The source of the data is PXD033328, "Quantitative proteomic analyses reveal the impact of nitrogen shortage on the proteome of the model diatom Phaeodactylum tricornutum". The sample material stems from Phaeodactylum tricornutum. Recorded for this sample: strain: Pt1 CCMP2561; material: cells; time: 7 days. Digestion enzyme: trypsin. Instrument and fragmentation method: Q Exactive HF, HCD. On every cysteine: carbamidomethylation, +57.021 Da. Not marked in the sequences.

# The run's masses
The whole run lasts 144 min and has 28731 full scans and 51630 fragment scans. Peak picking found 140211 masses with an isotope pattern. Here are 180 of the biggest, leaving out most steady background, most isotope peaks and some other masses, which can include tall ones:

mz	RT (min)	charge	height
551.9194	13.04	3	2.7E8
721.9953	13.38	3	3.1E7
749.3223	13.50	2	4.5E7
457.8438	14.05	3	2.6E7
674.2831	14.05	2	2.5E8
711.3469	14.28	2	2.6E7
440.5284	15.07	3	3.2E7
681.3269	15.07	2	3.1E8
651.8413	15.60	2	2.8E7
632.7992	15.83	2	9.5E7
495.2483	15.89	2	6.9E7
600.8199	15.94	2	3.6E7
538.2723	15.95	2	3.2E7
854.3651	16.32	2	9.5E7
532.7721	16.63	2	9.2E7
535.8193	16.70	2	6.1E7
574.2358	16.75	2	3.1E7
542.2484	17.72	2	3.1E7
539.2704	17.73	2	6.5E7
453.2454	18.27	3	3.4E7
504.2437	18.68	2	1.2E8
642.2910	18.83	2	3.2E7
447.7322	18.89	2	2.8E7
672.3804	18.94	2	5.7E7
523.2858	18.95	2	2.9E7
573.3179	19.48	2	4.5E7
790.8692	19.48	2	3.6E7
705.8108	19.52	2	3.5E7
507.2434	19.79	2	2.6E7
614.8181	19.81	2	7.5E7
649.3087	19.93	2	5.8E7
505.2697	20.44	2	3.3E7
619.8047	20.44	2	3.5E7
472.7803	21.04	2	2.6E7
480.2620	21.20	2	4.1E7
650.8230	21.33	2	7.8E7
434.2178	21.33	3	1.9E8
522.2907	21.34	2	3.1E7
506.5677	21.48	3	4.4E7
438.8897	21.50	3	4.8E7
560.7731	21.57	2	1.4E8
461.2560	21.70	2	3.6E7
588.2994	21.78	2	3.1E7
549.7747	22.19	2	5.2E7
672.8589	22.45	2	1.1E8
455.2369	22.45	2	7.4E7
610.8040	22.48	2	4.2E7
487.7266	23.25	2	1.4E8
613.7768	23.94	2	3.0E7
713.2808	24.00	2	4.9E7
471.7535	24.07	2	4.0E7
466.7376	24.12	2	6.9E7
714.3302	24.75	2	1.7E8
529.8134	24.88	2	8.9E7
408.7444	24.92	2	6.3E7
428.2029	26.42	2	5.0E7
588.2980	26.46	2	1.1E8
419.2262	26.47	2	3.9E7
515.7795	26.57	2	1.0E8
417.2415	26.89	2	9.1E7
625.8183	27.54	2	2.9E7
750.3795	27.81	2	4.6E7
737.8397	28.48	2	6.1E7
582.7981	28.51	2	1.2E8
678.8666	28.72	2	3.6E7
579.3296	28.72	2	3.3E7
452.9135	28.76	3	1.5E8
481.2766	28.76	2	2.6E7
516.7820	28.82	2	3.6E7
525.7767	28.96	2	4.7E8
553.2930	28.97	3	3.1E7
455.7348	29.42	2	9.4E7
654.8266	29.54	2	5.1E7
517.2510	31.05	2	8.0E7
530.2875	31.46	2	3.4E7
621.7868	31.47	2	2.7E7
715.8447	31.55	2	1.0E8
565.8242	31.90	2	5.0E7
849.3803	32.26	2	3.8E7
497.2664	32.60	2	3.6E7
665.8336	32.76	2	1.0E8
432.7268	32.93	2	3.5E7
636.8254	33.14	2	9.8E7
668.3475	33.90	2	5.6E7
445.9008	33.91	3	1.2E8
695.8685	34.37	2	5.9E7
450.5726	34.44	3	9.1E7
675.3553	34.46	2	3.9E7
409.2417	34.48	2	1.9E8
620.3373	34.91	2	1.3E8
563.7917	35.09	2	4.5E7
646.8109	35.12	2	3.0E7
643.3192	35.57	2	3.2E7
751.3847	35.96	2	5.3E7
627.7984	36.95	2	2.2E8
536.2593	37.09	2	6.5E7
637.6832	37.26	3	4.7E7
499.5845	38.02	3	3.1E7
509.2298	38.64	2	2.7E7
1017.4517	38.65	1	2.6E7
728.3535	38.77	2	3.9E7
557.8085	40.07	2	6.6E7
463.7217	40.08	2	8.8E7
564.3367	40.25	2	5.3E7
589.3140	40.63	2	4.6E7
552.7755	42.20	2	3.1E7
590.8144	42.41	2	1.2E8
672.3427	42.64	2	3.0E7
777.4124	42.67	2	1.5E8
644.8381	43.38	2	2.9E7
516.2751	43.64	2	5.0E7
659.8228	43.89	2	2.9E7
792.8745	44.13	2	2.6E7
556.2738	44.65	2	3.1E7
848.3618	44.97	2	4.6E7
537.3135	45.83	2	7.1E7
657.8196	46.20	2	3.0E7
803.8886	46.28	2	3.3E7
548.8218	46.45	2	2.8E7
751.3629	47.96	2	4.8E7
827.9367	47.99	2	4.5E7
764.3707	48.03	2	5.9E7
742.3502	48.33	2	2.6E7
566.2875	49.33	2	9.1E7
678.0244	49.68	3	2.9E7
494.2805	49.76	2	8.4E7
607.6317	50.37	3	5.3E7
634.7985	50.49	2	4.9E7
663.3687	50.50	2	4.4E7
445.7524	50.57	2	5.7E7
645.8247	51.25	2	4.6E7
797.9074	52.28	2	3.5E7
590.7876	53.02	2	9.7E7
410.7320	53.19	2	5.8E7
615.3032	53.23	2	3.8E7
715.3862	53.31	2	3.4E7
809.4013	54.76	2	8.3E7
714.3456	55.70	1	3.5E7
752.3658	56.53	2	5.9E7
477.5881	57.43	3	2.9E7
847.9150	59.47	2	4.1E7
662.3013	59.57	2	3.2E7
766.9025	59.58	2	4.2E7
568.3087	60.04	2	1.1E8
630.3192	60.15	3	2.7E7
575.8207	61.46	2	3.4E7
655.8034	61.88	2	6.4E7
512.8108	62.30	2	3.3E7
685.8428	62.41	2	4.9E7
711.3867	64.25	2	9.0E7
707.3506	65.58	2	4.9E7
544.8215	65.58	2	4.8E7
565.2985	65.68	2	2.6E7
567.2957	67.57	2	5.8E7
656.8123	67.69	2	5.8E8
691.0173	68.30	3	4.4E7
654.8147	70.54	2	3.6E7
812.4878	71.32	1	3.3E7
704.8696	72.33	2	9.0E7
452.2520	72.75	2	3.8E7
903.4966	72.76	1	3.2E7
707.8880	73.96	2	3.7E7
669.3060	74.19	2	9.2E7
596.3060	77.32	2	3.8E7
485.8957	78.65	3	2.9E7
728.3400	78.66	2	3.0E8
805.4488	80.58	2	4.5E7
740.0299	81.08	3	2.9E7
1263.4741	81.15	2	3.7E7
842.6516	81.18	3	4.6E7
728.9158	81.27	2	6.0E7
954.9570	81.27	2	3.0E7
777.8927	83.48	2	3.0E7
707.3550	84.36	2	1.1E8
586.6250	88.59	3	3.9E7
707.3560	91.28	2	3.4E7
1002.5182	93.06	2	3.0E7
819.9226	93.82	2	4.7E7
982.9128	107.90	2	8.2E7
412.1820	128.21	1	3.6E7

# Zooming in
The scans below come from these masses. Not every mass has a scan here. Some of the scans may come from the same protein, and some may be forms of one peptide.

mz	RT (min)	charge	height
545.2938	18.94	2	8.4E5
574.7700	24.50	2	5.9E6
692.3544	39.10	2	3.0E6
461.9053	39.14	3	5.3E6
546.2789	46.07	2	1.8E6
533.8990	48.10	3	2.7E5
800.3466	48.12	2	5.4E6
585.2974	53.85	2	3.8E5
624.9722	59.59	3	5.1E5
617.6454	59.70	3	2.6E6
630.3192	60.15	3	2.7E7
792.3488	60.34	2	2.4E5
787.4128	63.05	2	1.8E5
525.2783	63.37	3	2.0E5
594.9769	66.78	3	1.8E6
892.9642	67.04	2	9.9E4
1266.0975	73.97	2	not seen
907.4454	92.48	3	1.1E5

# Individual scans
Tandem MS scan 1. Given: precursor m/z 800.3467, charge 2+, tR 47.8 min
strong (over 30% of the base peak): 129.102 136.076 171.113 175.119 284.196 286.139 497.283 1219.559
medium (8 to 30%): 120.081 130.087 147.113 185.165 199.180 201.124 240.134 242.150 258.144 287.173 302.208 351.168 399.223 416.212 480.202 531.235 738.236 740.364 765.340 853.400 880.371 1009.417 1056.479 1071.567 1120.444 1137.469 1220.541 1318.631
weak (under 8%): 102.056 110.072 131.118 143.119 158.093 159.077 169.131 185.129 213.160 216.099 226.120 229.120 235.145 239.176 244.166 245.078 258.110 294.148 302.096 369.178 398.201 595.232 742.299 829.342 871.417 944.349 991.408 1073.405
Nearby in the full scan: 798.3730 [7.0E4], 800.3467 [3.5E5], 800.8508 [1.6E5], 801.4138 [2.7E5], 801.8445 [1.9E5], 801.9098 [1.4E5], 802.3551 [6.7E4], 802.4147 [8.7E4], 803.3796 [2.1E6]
What each peak is:
| m/z | ion |
|---|---|
| 147.113 | y1 +K |
| 294.148 | y2 +M[Oxidation] |
| 351.168 | y3 +G |
| 595.232 | y5 +DE |
| 742.299 | y6 +F |
| 829.342 | y7 +S |
| 944.349 | y8 +D |
| 1073.405 | y9 +E |
| 286.139 | b3 +GDL |
| 399.223 | b4 +L |
| 129.102 | y1-H2O |
| 130.087 | y1-NH3 |
| 287.173 | y3-CH4SO |
| 416.212 | y4-CH4SO |
| 531.235 | y5-CH4SO |
| 765.340 | y7-CH4SO |
| 880.371 | y8-CH4SO |
| 1137.469 | y10-CH4SO |
| 258.144 | a3 |
| 302.096 | internal-DEG |
| 102.056 | imm(E) |
| 120.081 | imm(F) |
Proposed peptides: {"GDLLQEDSFDEGM[Oxidation]K": 0.98}
Source protein: NAD-dependent epimerase/dehydratase domain-containing protein (PTTT1_LOCUS32753, A0A8J9S9Z5)

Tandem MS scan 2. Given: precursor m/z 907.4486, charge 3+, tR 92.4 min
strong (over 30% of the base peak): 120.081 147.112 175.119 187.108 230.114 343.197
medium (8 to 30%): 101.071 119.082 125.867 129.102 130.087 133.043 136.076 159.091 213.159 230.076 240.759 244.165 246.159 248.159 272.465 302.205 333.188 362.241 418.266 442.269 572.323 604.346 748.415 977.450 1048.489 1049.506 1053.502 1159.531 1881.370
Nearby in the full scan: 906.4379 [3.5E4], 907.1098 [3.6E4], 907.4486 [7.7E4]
What each peak is:
| m/z | ion |
|---|---|
| 147.112 | y1 +K |
| 248.159 | y2 +T |
| 418.266 | y4 +GL |
| 604.346 | y5 +W |
| 977.450 | y8 +DEE |
| 1048.489 | y9 +A |
| 230.114 | b2 +TQ |
| 343.197 | b3 +L |
| 442.269 | b4 +V |
| 129.102 | y1-H2O |
| 130.087 | y1-NH3 |
| 1159.531 | y10-NH3 |
| 213.159 | internal-LV |
| 101.071 | imm(Q) |
| 159.091 | imm(W) |
Proposed peptides: {"TQLVAWTSQGAQAAQQADEEWGLTK picked at isotope +3": 0.90}
Source protein: Uncharacterized protein (PTTT1_LOCUS38436, A0A8J9TBB1)

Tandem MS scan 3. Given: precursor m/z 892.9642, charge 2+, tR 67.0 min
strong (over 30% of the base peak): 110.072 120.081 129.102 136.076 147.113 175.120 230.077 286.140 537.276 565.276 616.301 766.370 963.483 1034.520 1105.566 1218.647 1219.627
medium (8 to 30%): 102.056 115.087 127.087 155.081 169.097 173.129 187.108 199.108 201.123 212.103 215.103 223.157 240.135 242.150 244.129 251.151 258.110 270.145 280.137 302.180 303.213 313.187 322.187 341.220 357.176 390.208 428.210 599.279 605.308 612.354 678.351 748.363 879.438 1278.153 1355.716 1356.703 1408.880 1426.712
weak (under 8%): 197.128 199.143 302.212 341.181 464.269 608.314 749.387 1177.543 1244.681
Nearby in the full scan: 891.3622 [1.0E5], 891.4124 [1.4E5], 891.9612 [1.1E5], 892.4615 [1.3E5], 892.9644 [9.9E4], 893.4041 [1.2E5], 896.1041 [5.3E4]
What each peak is:
| m/z | ion |
|---|---|
| 175.120 | y1 +R |
| 390.208 | y4 +ASG |
| 616.301 | y6 +PE |
| 963.483 | y9 +AYL |
| 1034.520 | y10 +A |
| 1105.566 | y11 +A |
| 1218.647 | y12 +I |
| 1355.716 | y13 +H |
| 215.103 | b2 +DV |
| 286.140 | b3 +A |
| 357.176 | b4 +A |
| 428.210 | b5 +A |
| 565.276 | b6 +H |
| 678.351 | b7 +I |
| 749.387 | b8 +A |
| 599.279 | y6-NH3 |
| 187.108 | a2 |
| 537.276 | a6 |
| 223.157 | internal-HI-CO |
| 242.150 | internal-VAA |
| 251.151 | internal-HI |
| 313.187 | internal-VAAA |
| 322.187 | internal-AHI |
| 102.056 | imm(E) |
| 110.072 | imm(H) |
| 136.076 | imm(Y) |
Proposed peptides: {"DVAAAHIAAAYLPEASGR picked at isotope +2": 0.99}
Source protein: NAD-dependent epimerase/dehydratase domain-containing protein (PTTT1_LOCUS32753, A0A8J9S9Z5)

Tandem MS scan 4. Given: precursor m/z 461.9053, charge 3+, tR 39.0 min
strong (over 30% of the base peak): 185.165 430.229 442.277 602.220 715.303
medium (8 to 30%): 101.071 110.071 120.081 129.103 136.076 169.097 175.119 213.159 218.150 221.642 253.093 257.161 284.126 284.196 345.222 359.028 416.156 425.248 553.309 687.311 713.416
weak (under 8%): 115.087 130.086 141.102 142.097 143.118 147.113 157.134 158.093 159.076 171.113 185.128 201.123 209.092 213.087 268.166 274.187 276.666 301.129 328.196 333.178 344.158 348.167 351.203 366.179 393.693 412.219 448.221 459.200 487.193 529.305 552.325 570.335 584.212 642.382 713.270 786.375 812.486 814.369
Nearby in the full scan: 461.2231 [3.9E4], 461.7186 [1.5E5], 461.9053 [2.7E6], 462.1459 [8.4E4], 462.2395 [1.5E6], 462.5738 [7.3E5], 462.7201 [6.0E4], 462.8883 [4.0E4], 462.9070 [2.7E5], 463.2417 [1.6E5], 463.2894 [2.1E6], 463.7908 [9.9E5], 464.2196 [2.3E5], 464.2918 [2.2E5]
What each peak is:
| m/z | ion |
|---|---|
| 175.119 | y1 +R |
| 274.187 | y2 +V |
| 345.222 | y3 +A |
| 442.277 | y4 +P |
| 221.642 | y4^2 |
| 570.335 | y5 +Q |
| 487.193 | b4 |
| 602.220 | b5 +D |
| 715.303 | b6 +L |
| 814.369 | b7 +V |
| 158.093 | y1-NH3 |
| 257.161 | y2-NH3 |
| 328.196 | y3-NH3 |
| 425.248 | y4-NH3 |
| 553.309 | y5-NH3 |
| 584.212 | b5-H2O |
| 159.076 | a2 |
| 459.200 | a4 |
| 687.311 | a6 |
| 786.375 | a7 |
| 141.102 | internal-PA-CO |
| 143.118 | internal-AV-CO |
| 169.097 | internal-PA |
| 171.113 | internal-AV |
| 185.165 | internal-LV-CO |
| 213.159 | internal-LV |
| 253.093 | internal-HD |
| 268.166 | internal-PAV |
| 301.129 | internal-YH |
| 366.179 | internal-HDL |
| 416.156 | internal-YHD |
| 101.071 | imm(Q) |
| 110.071 | imm(H) |
| 136.076 | imm(Y) |
Proposed peptides: {"DAYHDLVQPAVR": 0.99}
Source protein: NAD-dependent epimerase/dehydratase domain-containing protein (PTTT1_LOCUS32753, A0A8J9S9Z5)

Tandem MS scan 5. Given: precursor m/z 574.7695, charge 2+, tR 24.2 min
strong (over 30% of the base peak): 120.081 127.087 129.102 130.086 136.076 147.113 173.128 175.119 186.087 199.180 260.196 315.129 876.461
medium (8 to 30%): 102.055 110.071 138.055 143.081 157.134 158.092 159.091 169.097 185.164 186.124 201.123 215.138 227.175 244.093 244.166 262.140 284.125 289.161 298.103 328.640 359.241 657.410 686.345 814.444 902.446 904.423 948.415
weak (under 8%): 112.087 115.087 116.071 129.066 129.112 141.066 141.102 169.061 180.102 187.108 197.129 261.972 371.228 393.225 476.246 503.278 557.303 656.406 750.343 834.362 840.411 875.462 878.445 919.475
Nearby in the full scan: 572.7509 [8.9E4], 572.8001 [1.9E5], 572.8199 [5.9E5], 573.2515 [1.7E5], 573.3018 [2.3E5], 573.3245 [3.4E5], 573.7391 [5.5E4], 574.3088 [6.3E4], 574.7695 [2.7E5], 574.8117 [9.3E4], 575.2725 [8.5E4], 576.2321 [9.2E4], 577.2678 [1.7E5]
What each peak is:
| m/z | ion |
|---|---|
| 175.119 | y1 +R |
| 289.161 | y2 +N |
| 834.362 | y6 |
| 948.415 | y7 +N |
| 201.123 | b2 +SL |
| 158.092 | y1-NH3 |
| 173.128 | a2 |
| 102.055 | imm(E) |
| 112.087 | imm(R-NH3) |
| 129.112 | imm(R) |
| 159.091 | imm(W) |
Proposed peptides: {"SLNEETWNR": 0.95}
Source protein: NAD-dependent epimerase/dehydratase domain-containing protein (PTTT1_LOCUS32753, A0A8J9S9Z5)

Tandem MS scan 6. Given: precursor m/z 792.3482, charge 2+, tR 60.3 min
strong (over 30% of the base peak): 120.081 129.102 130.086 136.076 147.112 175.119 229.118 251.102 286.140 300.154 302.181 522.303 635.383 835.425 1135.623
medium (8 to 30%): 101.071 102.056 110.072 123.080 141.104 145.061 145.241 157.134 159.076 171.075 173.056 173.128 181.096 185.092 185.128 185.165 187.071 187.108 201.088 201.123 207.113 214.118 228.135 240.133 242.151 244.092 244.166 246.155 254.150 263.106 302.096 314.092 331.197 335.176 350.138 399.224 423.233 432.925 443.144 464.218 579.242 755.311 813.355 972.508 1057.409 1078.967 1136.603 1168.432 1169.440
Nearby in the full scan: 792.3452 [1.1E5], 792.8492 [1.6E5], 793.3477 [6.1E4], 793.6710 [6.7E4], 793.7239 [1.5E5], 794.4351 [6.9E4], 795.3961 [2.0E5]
Compared with scan 1, the neutral mass is about 16.00 Da lighter. The peaks in common include that scan's b3, b4 and y1. Moved by the same mass: that scan's y3 to 335.176, y5 to 579.242, y7 to 813.355, y9 to 1057.409.
What each peak is:
| m/z | ion |
|---|---|
| 147.112 | y1 +K |
| 335.176 | y3 +GM |
| 464.218 | y4 +E |
| 579.242 | y5 +D |
| 813.355 | y7 +SF |
| 1057.409 | y9 +ED |
| 173.056 | b2 +GD |
| 286.140 | b3 +L |
| 399.224 | b4 +L |
| 129.102 | y1-H2O |
| 130.086 | y1-NH3 |
| 1168.432 | y10-NH3 |
| 755.311 | y13-NH3^2 |
| 145.061 | a2 |
| 302.096 | internal-DEG |
| 101.071 | imm(Q) |
| 102.056 | imm(E) |
| 120.081 | imm(F) |
| 1169.440 | y10-NH3 isotope |
Proposed peptides: {"GDLLQEDSFDEGMK": 0.99}
Source protein: NAD-dependent epimerase/dehydratase domain-containing protein (PTTT1_LOCUS32753, A0A8J9S9Z5)

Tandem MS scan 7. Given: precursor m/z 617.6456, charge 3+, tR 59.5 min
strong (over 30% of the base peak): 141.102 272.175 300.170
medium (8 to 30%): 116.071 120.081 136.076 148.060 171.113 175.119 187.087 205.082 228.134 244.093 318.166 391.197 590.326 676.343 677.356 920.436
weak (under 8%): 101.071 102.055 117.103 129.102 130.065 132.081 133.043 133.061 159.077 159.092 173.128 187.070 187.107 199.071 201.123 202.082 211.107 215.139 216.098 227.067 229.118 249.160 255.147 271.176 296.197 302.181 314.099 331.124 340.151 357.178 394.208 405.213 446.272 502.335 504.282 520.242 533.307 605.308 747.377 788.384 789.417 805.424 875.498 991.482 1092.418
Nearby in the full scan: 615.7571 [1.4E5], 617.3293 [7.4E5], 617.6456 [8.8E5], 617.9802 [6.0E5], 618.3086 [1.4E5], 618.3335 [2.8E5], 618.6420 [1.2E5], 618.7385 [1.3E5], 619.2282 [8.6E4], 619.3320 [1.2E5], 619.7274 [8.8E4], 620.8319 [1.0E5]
What each peak is:
| m/z | ion |
|---|---|
| 175.119 | y1 +R |
| 446.272 | y4 +GTI |
| 533.307 | y5 +S |
| 590.326 | y6 +G |
| 677.356 | y7 +S |
| 805.424 | y8 +Q |
| 920.436 | y9 +D |
| 991.482 | y10 +A |
| 228.134 | b2 +VQ |
| 391.197 | b3 +Y |
| 504.282 | b4 +L |
| 271.176 | y2-NH3 |
| 788.384 | y8-NH3 |
| 394.208 | y8-H2O^2 |
| 211.107 | b2-NH3 |
| 202.082 | internal-GSG |
| 331.124 | internal-DQS |
| 357.178 | internal-LQD |
| 405.213 | internal-QYL |
| 520.242 | internal-YLQD |
| 101.071 | imm(Q) |
| 136.076 | imm(Y) |
Proposed peptides: {"VQYLQDLADQSGSGTIR": 0.99}
Source protein: NAD-dependent epimerase/dehydratase domain-containing protein (PTTT1_LOCUS32753, A0A8J9S9Z5)

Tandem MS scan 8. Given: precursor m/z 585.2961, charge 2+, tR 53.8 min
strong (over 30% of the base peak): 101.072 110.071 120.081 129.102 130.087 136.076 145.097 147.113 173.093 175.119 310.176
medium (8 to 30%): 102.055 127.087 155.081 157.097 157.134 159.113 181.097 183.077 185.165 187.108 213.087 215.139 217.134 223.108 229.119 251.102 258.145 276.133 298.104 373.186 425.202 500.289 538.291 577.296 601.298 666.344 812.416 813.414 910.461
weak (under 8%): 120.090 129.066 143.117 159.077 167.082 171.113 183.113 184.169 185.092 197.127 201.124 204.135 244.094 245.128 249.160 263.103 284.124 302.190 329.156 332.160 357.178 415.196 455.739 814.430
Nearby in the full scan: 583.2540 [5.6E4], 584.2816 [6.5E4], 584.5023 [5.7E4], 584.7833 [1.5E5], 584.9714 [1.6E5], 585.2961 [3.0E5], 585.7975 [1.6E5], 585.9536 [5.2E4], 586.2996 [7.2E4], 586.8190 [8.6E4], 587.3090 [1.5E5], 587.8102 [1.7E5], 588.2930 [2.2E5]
What each peak is:
| m/z | ion |
|---|---|
| 147.113 | y1 +K |
| 310.176 | y2 +Y |
| 425.202 | y3 +D |
| 538.291 | y4 +L |
| 666.344 | y5 +Q |
| 813.414 | y6 +F |
| 910.461 | y7 +P |
| 455.739 | y7^2 |
| 173.093 | b2 +TA |
| 357.178 | b4 +SP |
| 129.102 | y1-H2O |
| 130.087 | y1-NH3 |
| 155.081 | b2-H2O |
| 145.097 | a2 |
| 157.097 | internal-SP-CO |
| 159.077 | internal-AS |
| 167.082 | internal-SP-H2O |
| 185.092 | internal-SP |
| 201.124 | internal-LD-CO |
| 217.134 | internal-PF-CO |
| 229.119 | internal-LD |
| 245.128 | internal-PF |
| 276.133 | internal-FQ |
| 332.160 | internal-SPF |
| 373.186 | internal-PFQ |
| 601.298 | internal-PFQLD |
| 101.072 | imm(Q) |
| 120.081 | imm(F) |
| 136.076 | imm(Y) |
Proposed peptides: {"TASPFQLDYK": 0.99}
Source protein: NAD-dependent epimerase/dehydratase domain-containing protein (PTTT1_LOCUS32753, A0A8J9S9Z5)

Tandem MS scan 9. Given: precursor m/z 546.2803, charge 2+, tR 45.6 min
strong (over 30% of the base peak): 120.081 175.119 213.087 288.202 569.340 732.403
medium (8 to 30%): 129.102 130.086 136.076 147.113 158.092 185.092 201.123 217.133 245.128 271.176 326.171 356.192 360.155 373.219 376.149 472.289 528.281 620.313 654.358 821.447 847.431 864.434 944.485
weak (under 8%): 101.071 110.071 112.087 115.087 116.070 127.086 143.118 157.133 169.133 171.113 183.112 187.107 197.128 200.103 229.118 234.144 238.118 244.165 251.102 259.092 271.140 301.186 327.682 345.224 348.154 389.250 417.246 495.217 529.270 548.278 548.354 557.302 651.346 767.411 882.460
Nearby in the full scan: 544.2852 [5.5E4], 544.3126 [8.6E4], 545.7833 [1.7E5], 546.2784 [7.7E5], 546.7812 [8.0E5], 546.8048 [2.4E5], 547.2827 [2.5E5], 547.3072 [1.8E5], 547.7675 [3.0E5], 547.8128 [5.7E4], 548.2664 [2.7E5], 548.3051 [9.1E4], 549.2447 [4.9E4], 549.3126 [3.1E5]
What each peak is:
| m/z | ion |
|---|---|
| 175.119 | y1 +R |
| 373.219 | y3 +PT |
| 472.289 | y4 +V |
| 569.340 | y5 +P |
| 732.403 | y6 +Y |
| 847.431 | y7 +D |
| 944.485 | y8 +P |
| 245.128 | b2 +FP |
| 360.155 | b3 +D |
| 158.092 | y1-NH3 |
| 356.192 | y3-NH3 |
| 217.133 | a2 |
| 169.133 | internal-PV-CO |
| 185.092 | internal-PD-CO |
| 197.128 | internal-PV |
| 213.087 | internal-PD |
| 376.149 | internal-PDY |
| 112.087 | imm(R-NH3) |
| 120.081 | imm(F) |
| 136.076 | imm(Y) |
Proposed peptides: {"FPDYPVPTR": 0.99}
Source protein: NAD-dependent epimerase/dehydratase domain-containing protein (PTTT1_LOCUS32753, A0A8J9S9Z5)

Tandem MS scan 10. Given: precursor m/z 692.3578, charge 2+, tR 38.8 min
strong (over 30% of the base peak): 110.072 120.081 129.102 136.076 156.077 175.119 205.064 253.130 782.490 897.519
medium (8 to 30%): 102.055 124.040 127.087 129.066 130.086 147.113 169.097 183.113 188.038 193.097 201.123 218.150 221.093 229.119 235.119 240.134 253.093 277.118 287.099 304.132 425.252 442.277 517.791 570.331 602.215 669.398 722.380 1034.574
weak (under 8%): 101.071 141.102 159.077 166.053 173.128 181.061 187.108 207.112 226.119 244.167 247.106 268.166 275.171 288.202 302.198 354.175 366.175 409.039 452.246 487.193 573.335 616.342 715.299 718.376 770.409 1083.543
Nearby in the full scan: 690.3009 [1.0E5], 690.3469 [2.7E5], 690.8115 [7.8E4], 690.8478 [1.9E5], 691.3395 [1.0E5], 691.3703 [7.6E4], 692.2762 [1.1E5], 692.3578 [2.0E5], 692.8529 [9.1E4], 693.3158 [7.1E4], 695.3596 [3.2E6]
Same neutral mass as scan 4, at another charge and at about the same time. The peaks in common include that scan's b4, b5, b6, y1, y4 and y5.
What each peak is:
| m/z | ion |
|---|---|
| 175.119 | y1 +R |
| 442.277 | y4 +PAV |
| 570.331 | y5 +Q |
| 669.398 | y6 +V |
| 782.490 | y7 +L |
| 897.519 | y8 +D |
| 1034.574 | y9 +H |
| 517.791 | y9^2 |
| 487.193 | b4 |
| 602.215 | b5 +D |
| 715.299 | b6 +L |
| 425.252 | y4-NH3 |
| 159.077 | a2 |
| 268.166 | internal-PAV |
| 366.175 | internal-HDL |
| 101.071 | imm(Q) |
| 110.072 | imm(H) |
| 136.076 | imm(Y) |
Proposed peptides: {"DAYHDLVQPAVR": 0.99}
Source protein: NAD-dependent epimerase/dehydratase domain-containing protein (PTTT1_LOCUS32753, A0A8J9S9Z5)

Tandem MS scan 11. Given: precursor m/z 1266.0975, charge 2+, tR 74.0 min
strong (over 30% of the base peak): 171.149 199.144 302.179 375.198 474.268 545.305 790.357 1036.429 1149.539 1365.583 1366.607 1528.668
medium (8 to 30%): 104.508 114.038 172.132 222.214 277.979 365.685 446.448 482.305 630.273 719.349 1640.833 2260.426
What each peak is:
| m/z | ion |
|---|---|
| 375.198 | y3 +NNK |
| 474.268 | y4 +V |
| 545.305 | y5 +A |
| 1036.429 | y9 |
| 1149.539 | y10 +I |
| 1365.583 | y12 +TD |
| 1528.668 | y13 +Y |
| 199.144 | b2 +VV |
| 482.305 | b5-H2O |
| 171.149 | a2 |
Proposed peptides: {"VVLTSSCAAIYTDISECDAVNNK picked at isotope +1": 0.90}
Source protein: NAD-dependent epimerase/dehydratase domain-containing protein (PTTT1_LOCUS32753, A0A8J9S9Z5)

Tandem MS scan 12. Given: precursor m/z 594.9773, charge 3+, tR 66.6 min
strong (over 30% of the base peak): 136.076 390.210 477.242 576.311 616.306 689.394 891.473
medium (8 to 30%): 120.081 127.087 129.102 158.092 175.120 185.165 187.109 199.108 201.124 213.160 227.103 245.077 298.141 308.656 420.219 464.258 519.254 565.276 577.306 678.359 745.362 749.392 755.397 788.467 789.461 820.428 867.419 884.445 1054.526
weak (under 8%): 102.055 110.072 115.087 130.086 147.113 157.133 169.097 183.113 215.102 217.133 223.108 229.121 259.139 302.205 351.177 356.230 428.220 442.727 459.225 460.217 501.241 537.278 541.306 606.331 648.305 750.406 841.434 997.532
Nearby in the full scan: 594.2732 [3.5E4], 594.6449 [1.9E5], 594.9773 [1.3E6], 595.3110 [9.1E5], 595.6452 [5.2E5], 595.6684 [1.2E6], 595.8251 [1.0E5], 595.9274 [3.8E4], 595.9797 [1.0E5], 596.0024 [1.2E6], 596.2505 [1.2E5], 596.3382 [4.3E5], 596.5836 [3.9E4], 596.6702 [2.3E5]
What each peak is:
| m/z | ion |
|---|---|
| 175.120 | y1 +R |
| 390.210 | y4 +ASG |
| 519.254 | y5 +E |
| 616.306 | y6 +P |
| 308.656 | y6^2 |
| 215.102 | b2 +DV |
| 428.220 | b5 +AAA |
| 565.276 | b6 +H |
| 678.359 | b7 +I |
| 749.392 | b8 +A |
| 820.428 | b9 +A |
| 891.473 | b10 +A |
| 1054.526 | b11 +Y |
| 158.092 | y1-NH3 |
| 501.241 | y5-H2O |
| 187.109 | a2 |
| 537.278 | a6 |
| 199.108 | internal-PE-CO |
| 227.103 | internal-PE |
| 298.141 | internal-PEA |
| 351.177 | internal-AAAH |
| 102.055 | imm(E) |
| 110.072 | imm(H) |
| 136.076 | imm(Y) |
Proposed peptides: {"DVAAAHIAAAYLPEASGR": 0.99}
Source protein: NAD-dependent epimerase/dehydratase domain-containing protein (PTTT1_LOCUS32753, A0A8J9S9Z5)

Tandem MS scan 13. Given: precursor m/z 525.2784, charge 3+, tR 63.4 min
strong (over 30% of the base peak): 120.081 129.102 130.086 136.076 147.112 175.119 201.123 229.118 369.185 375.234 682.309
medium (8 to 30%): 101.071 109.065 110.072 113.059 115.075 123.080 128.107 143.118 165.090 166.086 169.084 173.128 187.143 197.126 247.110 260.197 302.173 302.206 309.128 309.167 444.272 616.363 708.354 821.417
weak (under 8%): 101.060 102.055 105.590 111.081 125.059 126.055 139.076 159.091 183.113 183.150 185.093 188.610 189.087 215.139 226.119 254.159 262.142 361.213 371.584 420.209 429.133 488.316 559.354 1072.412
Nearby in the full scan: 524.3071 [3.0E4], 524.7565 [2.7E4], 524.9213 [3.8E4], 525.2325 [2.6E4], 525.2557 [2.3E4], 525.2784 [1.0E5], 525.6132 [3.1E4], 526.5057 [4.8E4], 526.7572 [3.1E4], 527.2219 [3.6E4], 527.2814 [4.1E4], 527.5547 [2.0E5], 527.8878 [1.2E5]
What each peak is:
| m/z | ion |
|---|---|
| 147.112 | y1 +K |
| 260.197 | y2 +L |
| 616.363 | y5 +EQV |
| 254.159 | b2 +RP |
| 369.185 | b3 +D |
| 682.309 | b6 +PTD |
| 129.102 | y1-H2O |
| 130.086 | y1-NH3 |
| 101.071 | imm(Q) |
| 102.055 | imm(E) |
| 136.076 | imm(Y) |
Proposed peptides: {"RPDPTDLYEQVLK": 0.98}
Source protein: Uncharacterized protein (PTTT1_LOCUS38436, A0A8J9TBB1)

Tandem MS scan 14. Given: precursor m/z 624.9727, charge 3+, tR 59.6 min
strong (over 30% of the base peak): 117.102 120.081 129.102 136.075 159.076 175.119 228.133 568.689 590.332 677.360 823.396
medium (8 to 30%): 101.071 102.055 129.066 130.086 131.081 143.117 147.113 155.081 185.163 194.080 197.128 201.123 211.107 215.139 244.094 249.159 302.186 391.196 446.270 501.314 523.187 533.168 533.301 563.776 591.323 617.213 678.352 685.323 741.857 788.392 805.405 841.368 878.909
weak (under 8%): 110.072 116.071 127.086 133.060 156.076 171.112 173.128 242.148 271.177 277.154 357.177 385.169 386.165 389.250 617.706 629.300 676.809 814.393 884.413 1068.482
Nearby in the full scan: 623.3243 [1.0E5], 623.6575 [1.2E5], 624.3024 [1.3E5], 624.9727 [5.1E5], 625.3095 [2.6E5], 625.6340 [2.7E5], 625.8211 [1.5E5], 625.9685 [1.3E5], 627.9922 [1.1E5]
Compared with scan 7, the neutral mass is about 21.98 Da heavier. Recurring here: that scan's b2, b3, y1, y4, y5, y6, y7 and y8.
What each peak is:
| m/z | ion |
|---|---|
| 175.119 | y1 +R |
| 389.250 | y3 +TI |
| 446.270 | y4 +G |
| 533.301 | y5 +S |
| 590.332 | y6 +G |
| 677.360 | y7 +S |
| 805.405 | y8 +Q |
| 563.776 | y11^2 +LAD[Cation:Na] |
| 685.323 | y13^2 +QD |
| 741.857 | y14^2 +L |
| 823.396 | y15^2 +Y |
| 228.133 | b2 +VQ |
| 391.196 | b3 +Y |
| 1068.482 | b9 |
| 271.177 | y2-NH3 |
| 788.392 | y8-NH3 |
| 676.809 | y13-NH3^2 |
| 814.393 | y15-H2O^2 |
| 878.909 | y16-NH3^2 |
| 211.107 | b2-NH3 |
| 131.081 | internal-GT-CO |
| 159.076 | internal-GT |
| 197.128 | internal-TI-H2O |
| 215.139 | internal-TI |
| 242.148 | internal-LQ |
| 244.094 | internal-QD |
| 249.159 | internal-YL-CO |
| 277.154 | internal-YL |
| 357.177 | internal-LQD |
| 101.071 | imm(Q) |
| 136.075 | imm(Y) |
Proposed peptides: {"VQYLQDLADQSGSGTIR plus a sodium ion in place of a proton (+21.982 Da), site not determined": 0.90}
Source protein: NAD-dependent epimerase/dehydratase domain-containing protein (PTTT1_LOCUS32753, A0A8J9S9Z5)

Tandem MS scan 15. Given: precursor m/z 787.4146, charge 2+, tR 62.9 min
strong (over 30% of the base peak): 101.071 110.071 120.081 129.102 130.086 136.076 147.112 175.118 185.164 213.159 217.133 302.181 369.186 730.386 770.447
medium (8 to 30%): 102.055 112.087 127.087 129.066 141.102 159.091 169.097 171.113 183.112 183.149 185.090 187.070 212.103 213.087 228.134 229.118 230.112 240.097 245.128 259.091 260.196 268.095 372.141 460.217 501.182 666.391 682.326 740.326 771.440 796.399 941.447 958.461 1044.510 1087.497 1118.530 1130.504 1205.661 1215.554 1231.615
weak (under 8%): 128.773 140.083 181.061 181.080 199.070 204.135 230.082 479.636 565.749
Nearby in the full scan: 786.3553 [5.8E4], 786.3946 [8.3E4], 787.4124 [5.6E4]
The same neutral mass as scan 13, at another charge. Shared peaks include that scan's b3, y1 and y2.
What each peak is:
| m/z | ion |
|---|---|
| 147.112 | y1 +K |
| 260.196 | y2 +L |
| 1205.661 | y10 |
| 369.186 | b3 +RPD |
| 682.326 | b6 +PTD |
| 958.461 | b8 +LY |
| 1087.497 | b9 +E |
| 1215.554 | b10 +Q |
| 129.102 | y1-H2O |
| 130.086 | y1-NH3 |
| 941.447 | b8-NH3 |
| 101.071 | imm(Q) |
| 102.055 | imm(E) |
| 112.087 | imm(R-NH3) |
| 136.076 | imm(Y) |
Proposed peptides: {"RPDPTDLYEQVLK": 0.99}
Source protein: Uncharacterized protein (PTTT1_LOCUS38436, A0A8J9TBB1)

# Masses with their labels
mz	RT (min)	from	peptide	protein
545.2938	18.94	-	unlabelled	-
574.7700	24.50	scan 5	SLNEETWNR	NAD-dependent epimerase/dehydratase domain-containing protein (A0A8J9S9Z5)
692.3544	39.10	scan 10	DAYHDLVQPAVR	NAD-dependent epimerase/dehydratase domain-containing protein (A0A8J9S9Z5)
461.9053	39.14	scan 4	DAYHDLVQPAVR	NAD-dependent epimerase/dehydratase domain-containing protein (A0A8J9S9Z5)
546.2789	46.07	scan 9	FPDYPVPTR	NAD-dependent epimerase/dehydratase domain-containing protein (A0A8J9S9Z5)
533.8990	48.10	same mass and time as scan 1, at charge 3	GDLLQEDSFDEGM[Oxidation]K	NAD-dependent epimerase/dehydratase domain-containing protein (A0A8J9S9Z5)
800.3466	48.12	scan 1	GDLLQEDSFDEGM[Oxidation]K	NAD-dependent epimerase/dehydratase domain-containing protein (A0A8J9S9Z5)
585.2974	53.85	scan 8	TASPFQLDYK	NAD-dependent epimerase/dehydratase domain-containing protein (A0A8J9S9Z5)
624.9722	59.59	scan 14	VQYLQDLADQSGSGTIR + a sodium ion in place of a proton (+21.982 Da) (site open)	NAD-dependent epimerase/dehydratase domain-containing protein (A0A8J9S9Z5)
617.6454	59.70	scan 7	VQYLQDLADQSGSGTIR	NAD-dependent epimerase/dehydratase domain-containing protein (A0A8J9S9Z5)
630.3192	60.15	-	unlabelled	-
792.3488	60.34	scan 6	GDLLQEDSFDEGMK	NAD-dependent epimerase/dehydratase domain-containing protein (A0A8J9S9Z5)
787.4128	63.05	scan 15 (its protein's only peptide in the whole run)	RPDPTDLYEQVLK	Uncharacterized protein (A0A8J9TBB1) (rests on one peptide)
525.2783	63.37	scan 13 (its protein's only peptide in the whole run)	RPDPTDLYEQVLK	Uncharacterized protein (A0A8J9TBB1) (rests on one peptide)
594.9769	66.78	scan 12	DVAAAHIAAAYLPEASGR	NAD-dependent epimerase/dehydratase domain-containing protein (A0A8J9S9Z5)
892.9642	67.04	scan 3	DVAAAHIAAAYLPEASGR picked at isotope +2	NAD-dependent epimerase/dehydratase domain-containing protein (A0A8J9S9Z5)
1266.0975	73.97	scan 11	VVLTSSCAAIYTDISECDAVNNK picked at isotope +1	NAD-dependent epimerase/dehydratase domain-containing protein (A0A8J9S9Z5)
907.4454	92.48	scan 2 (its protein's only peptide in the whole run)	TQLVAWTSQGAQAAQQADEEWGLTK picked at isotope +3	Uncharacterized protein (A0A8J9TBB1) (rests on one peptide)

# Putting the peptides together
- Scans 1, 3, 4, 5, 6, 7, 8, 9, 10, 11, 12 and 14: 8 peptides of NAD-dependent epimerase/dehydratase domain-containing protein (PTTT1_LOCUS32753, A0A8J9S9Z5). These scans cover residues 52-68, 72-85, 93-114, 132-163, 243-260 and 281-289 of its 358 residues.
- Scans 2, 13 and 15: 2 peptides of Uncharacterized protein (PTTT1_LOCUS38436, A0A8J9TBB1). These scans cover residues 64-88 and 173-185 of its 221 residues.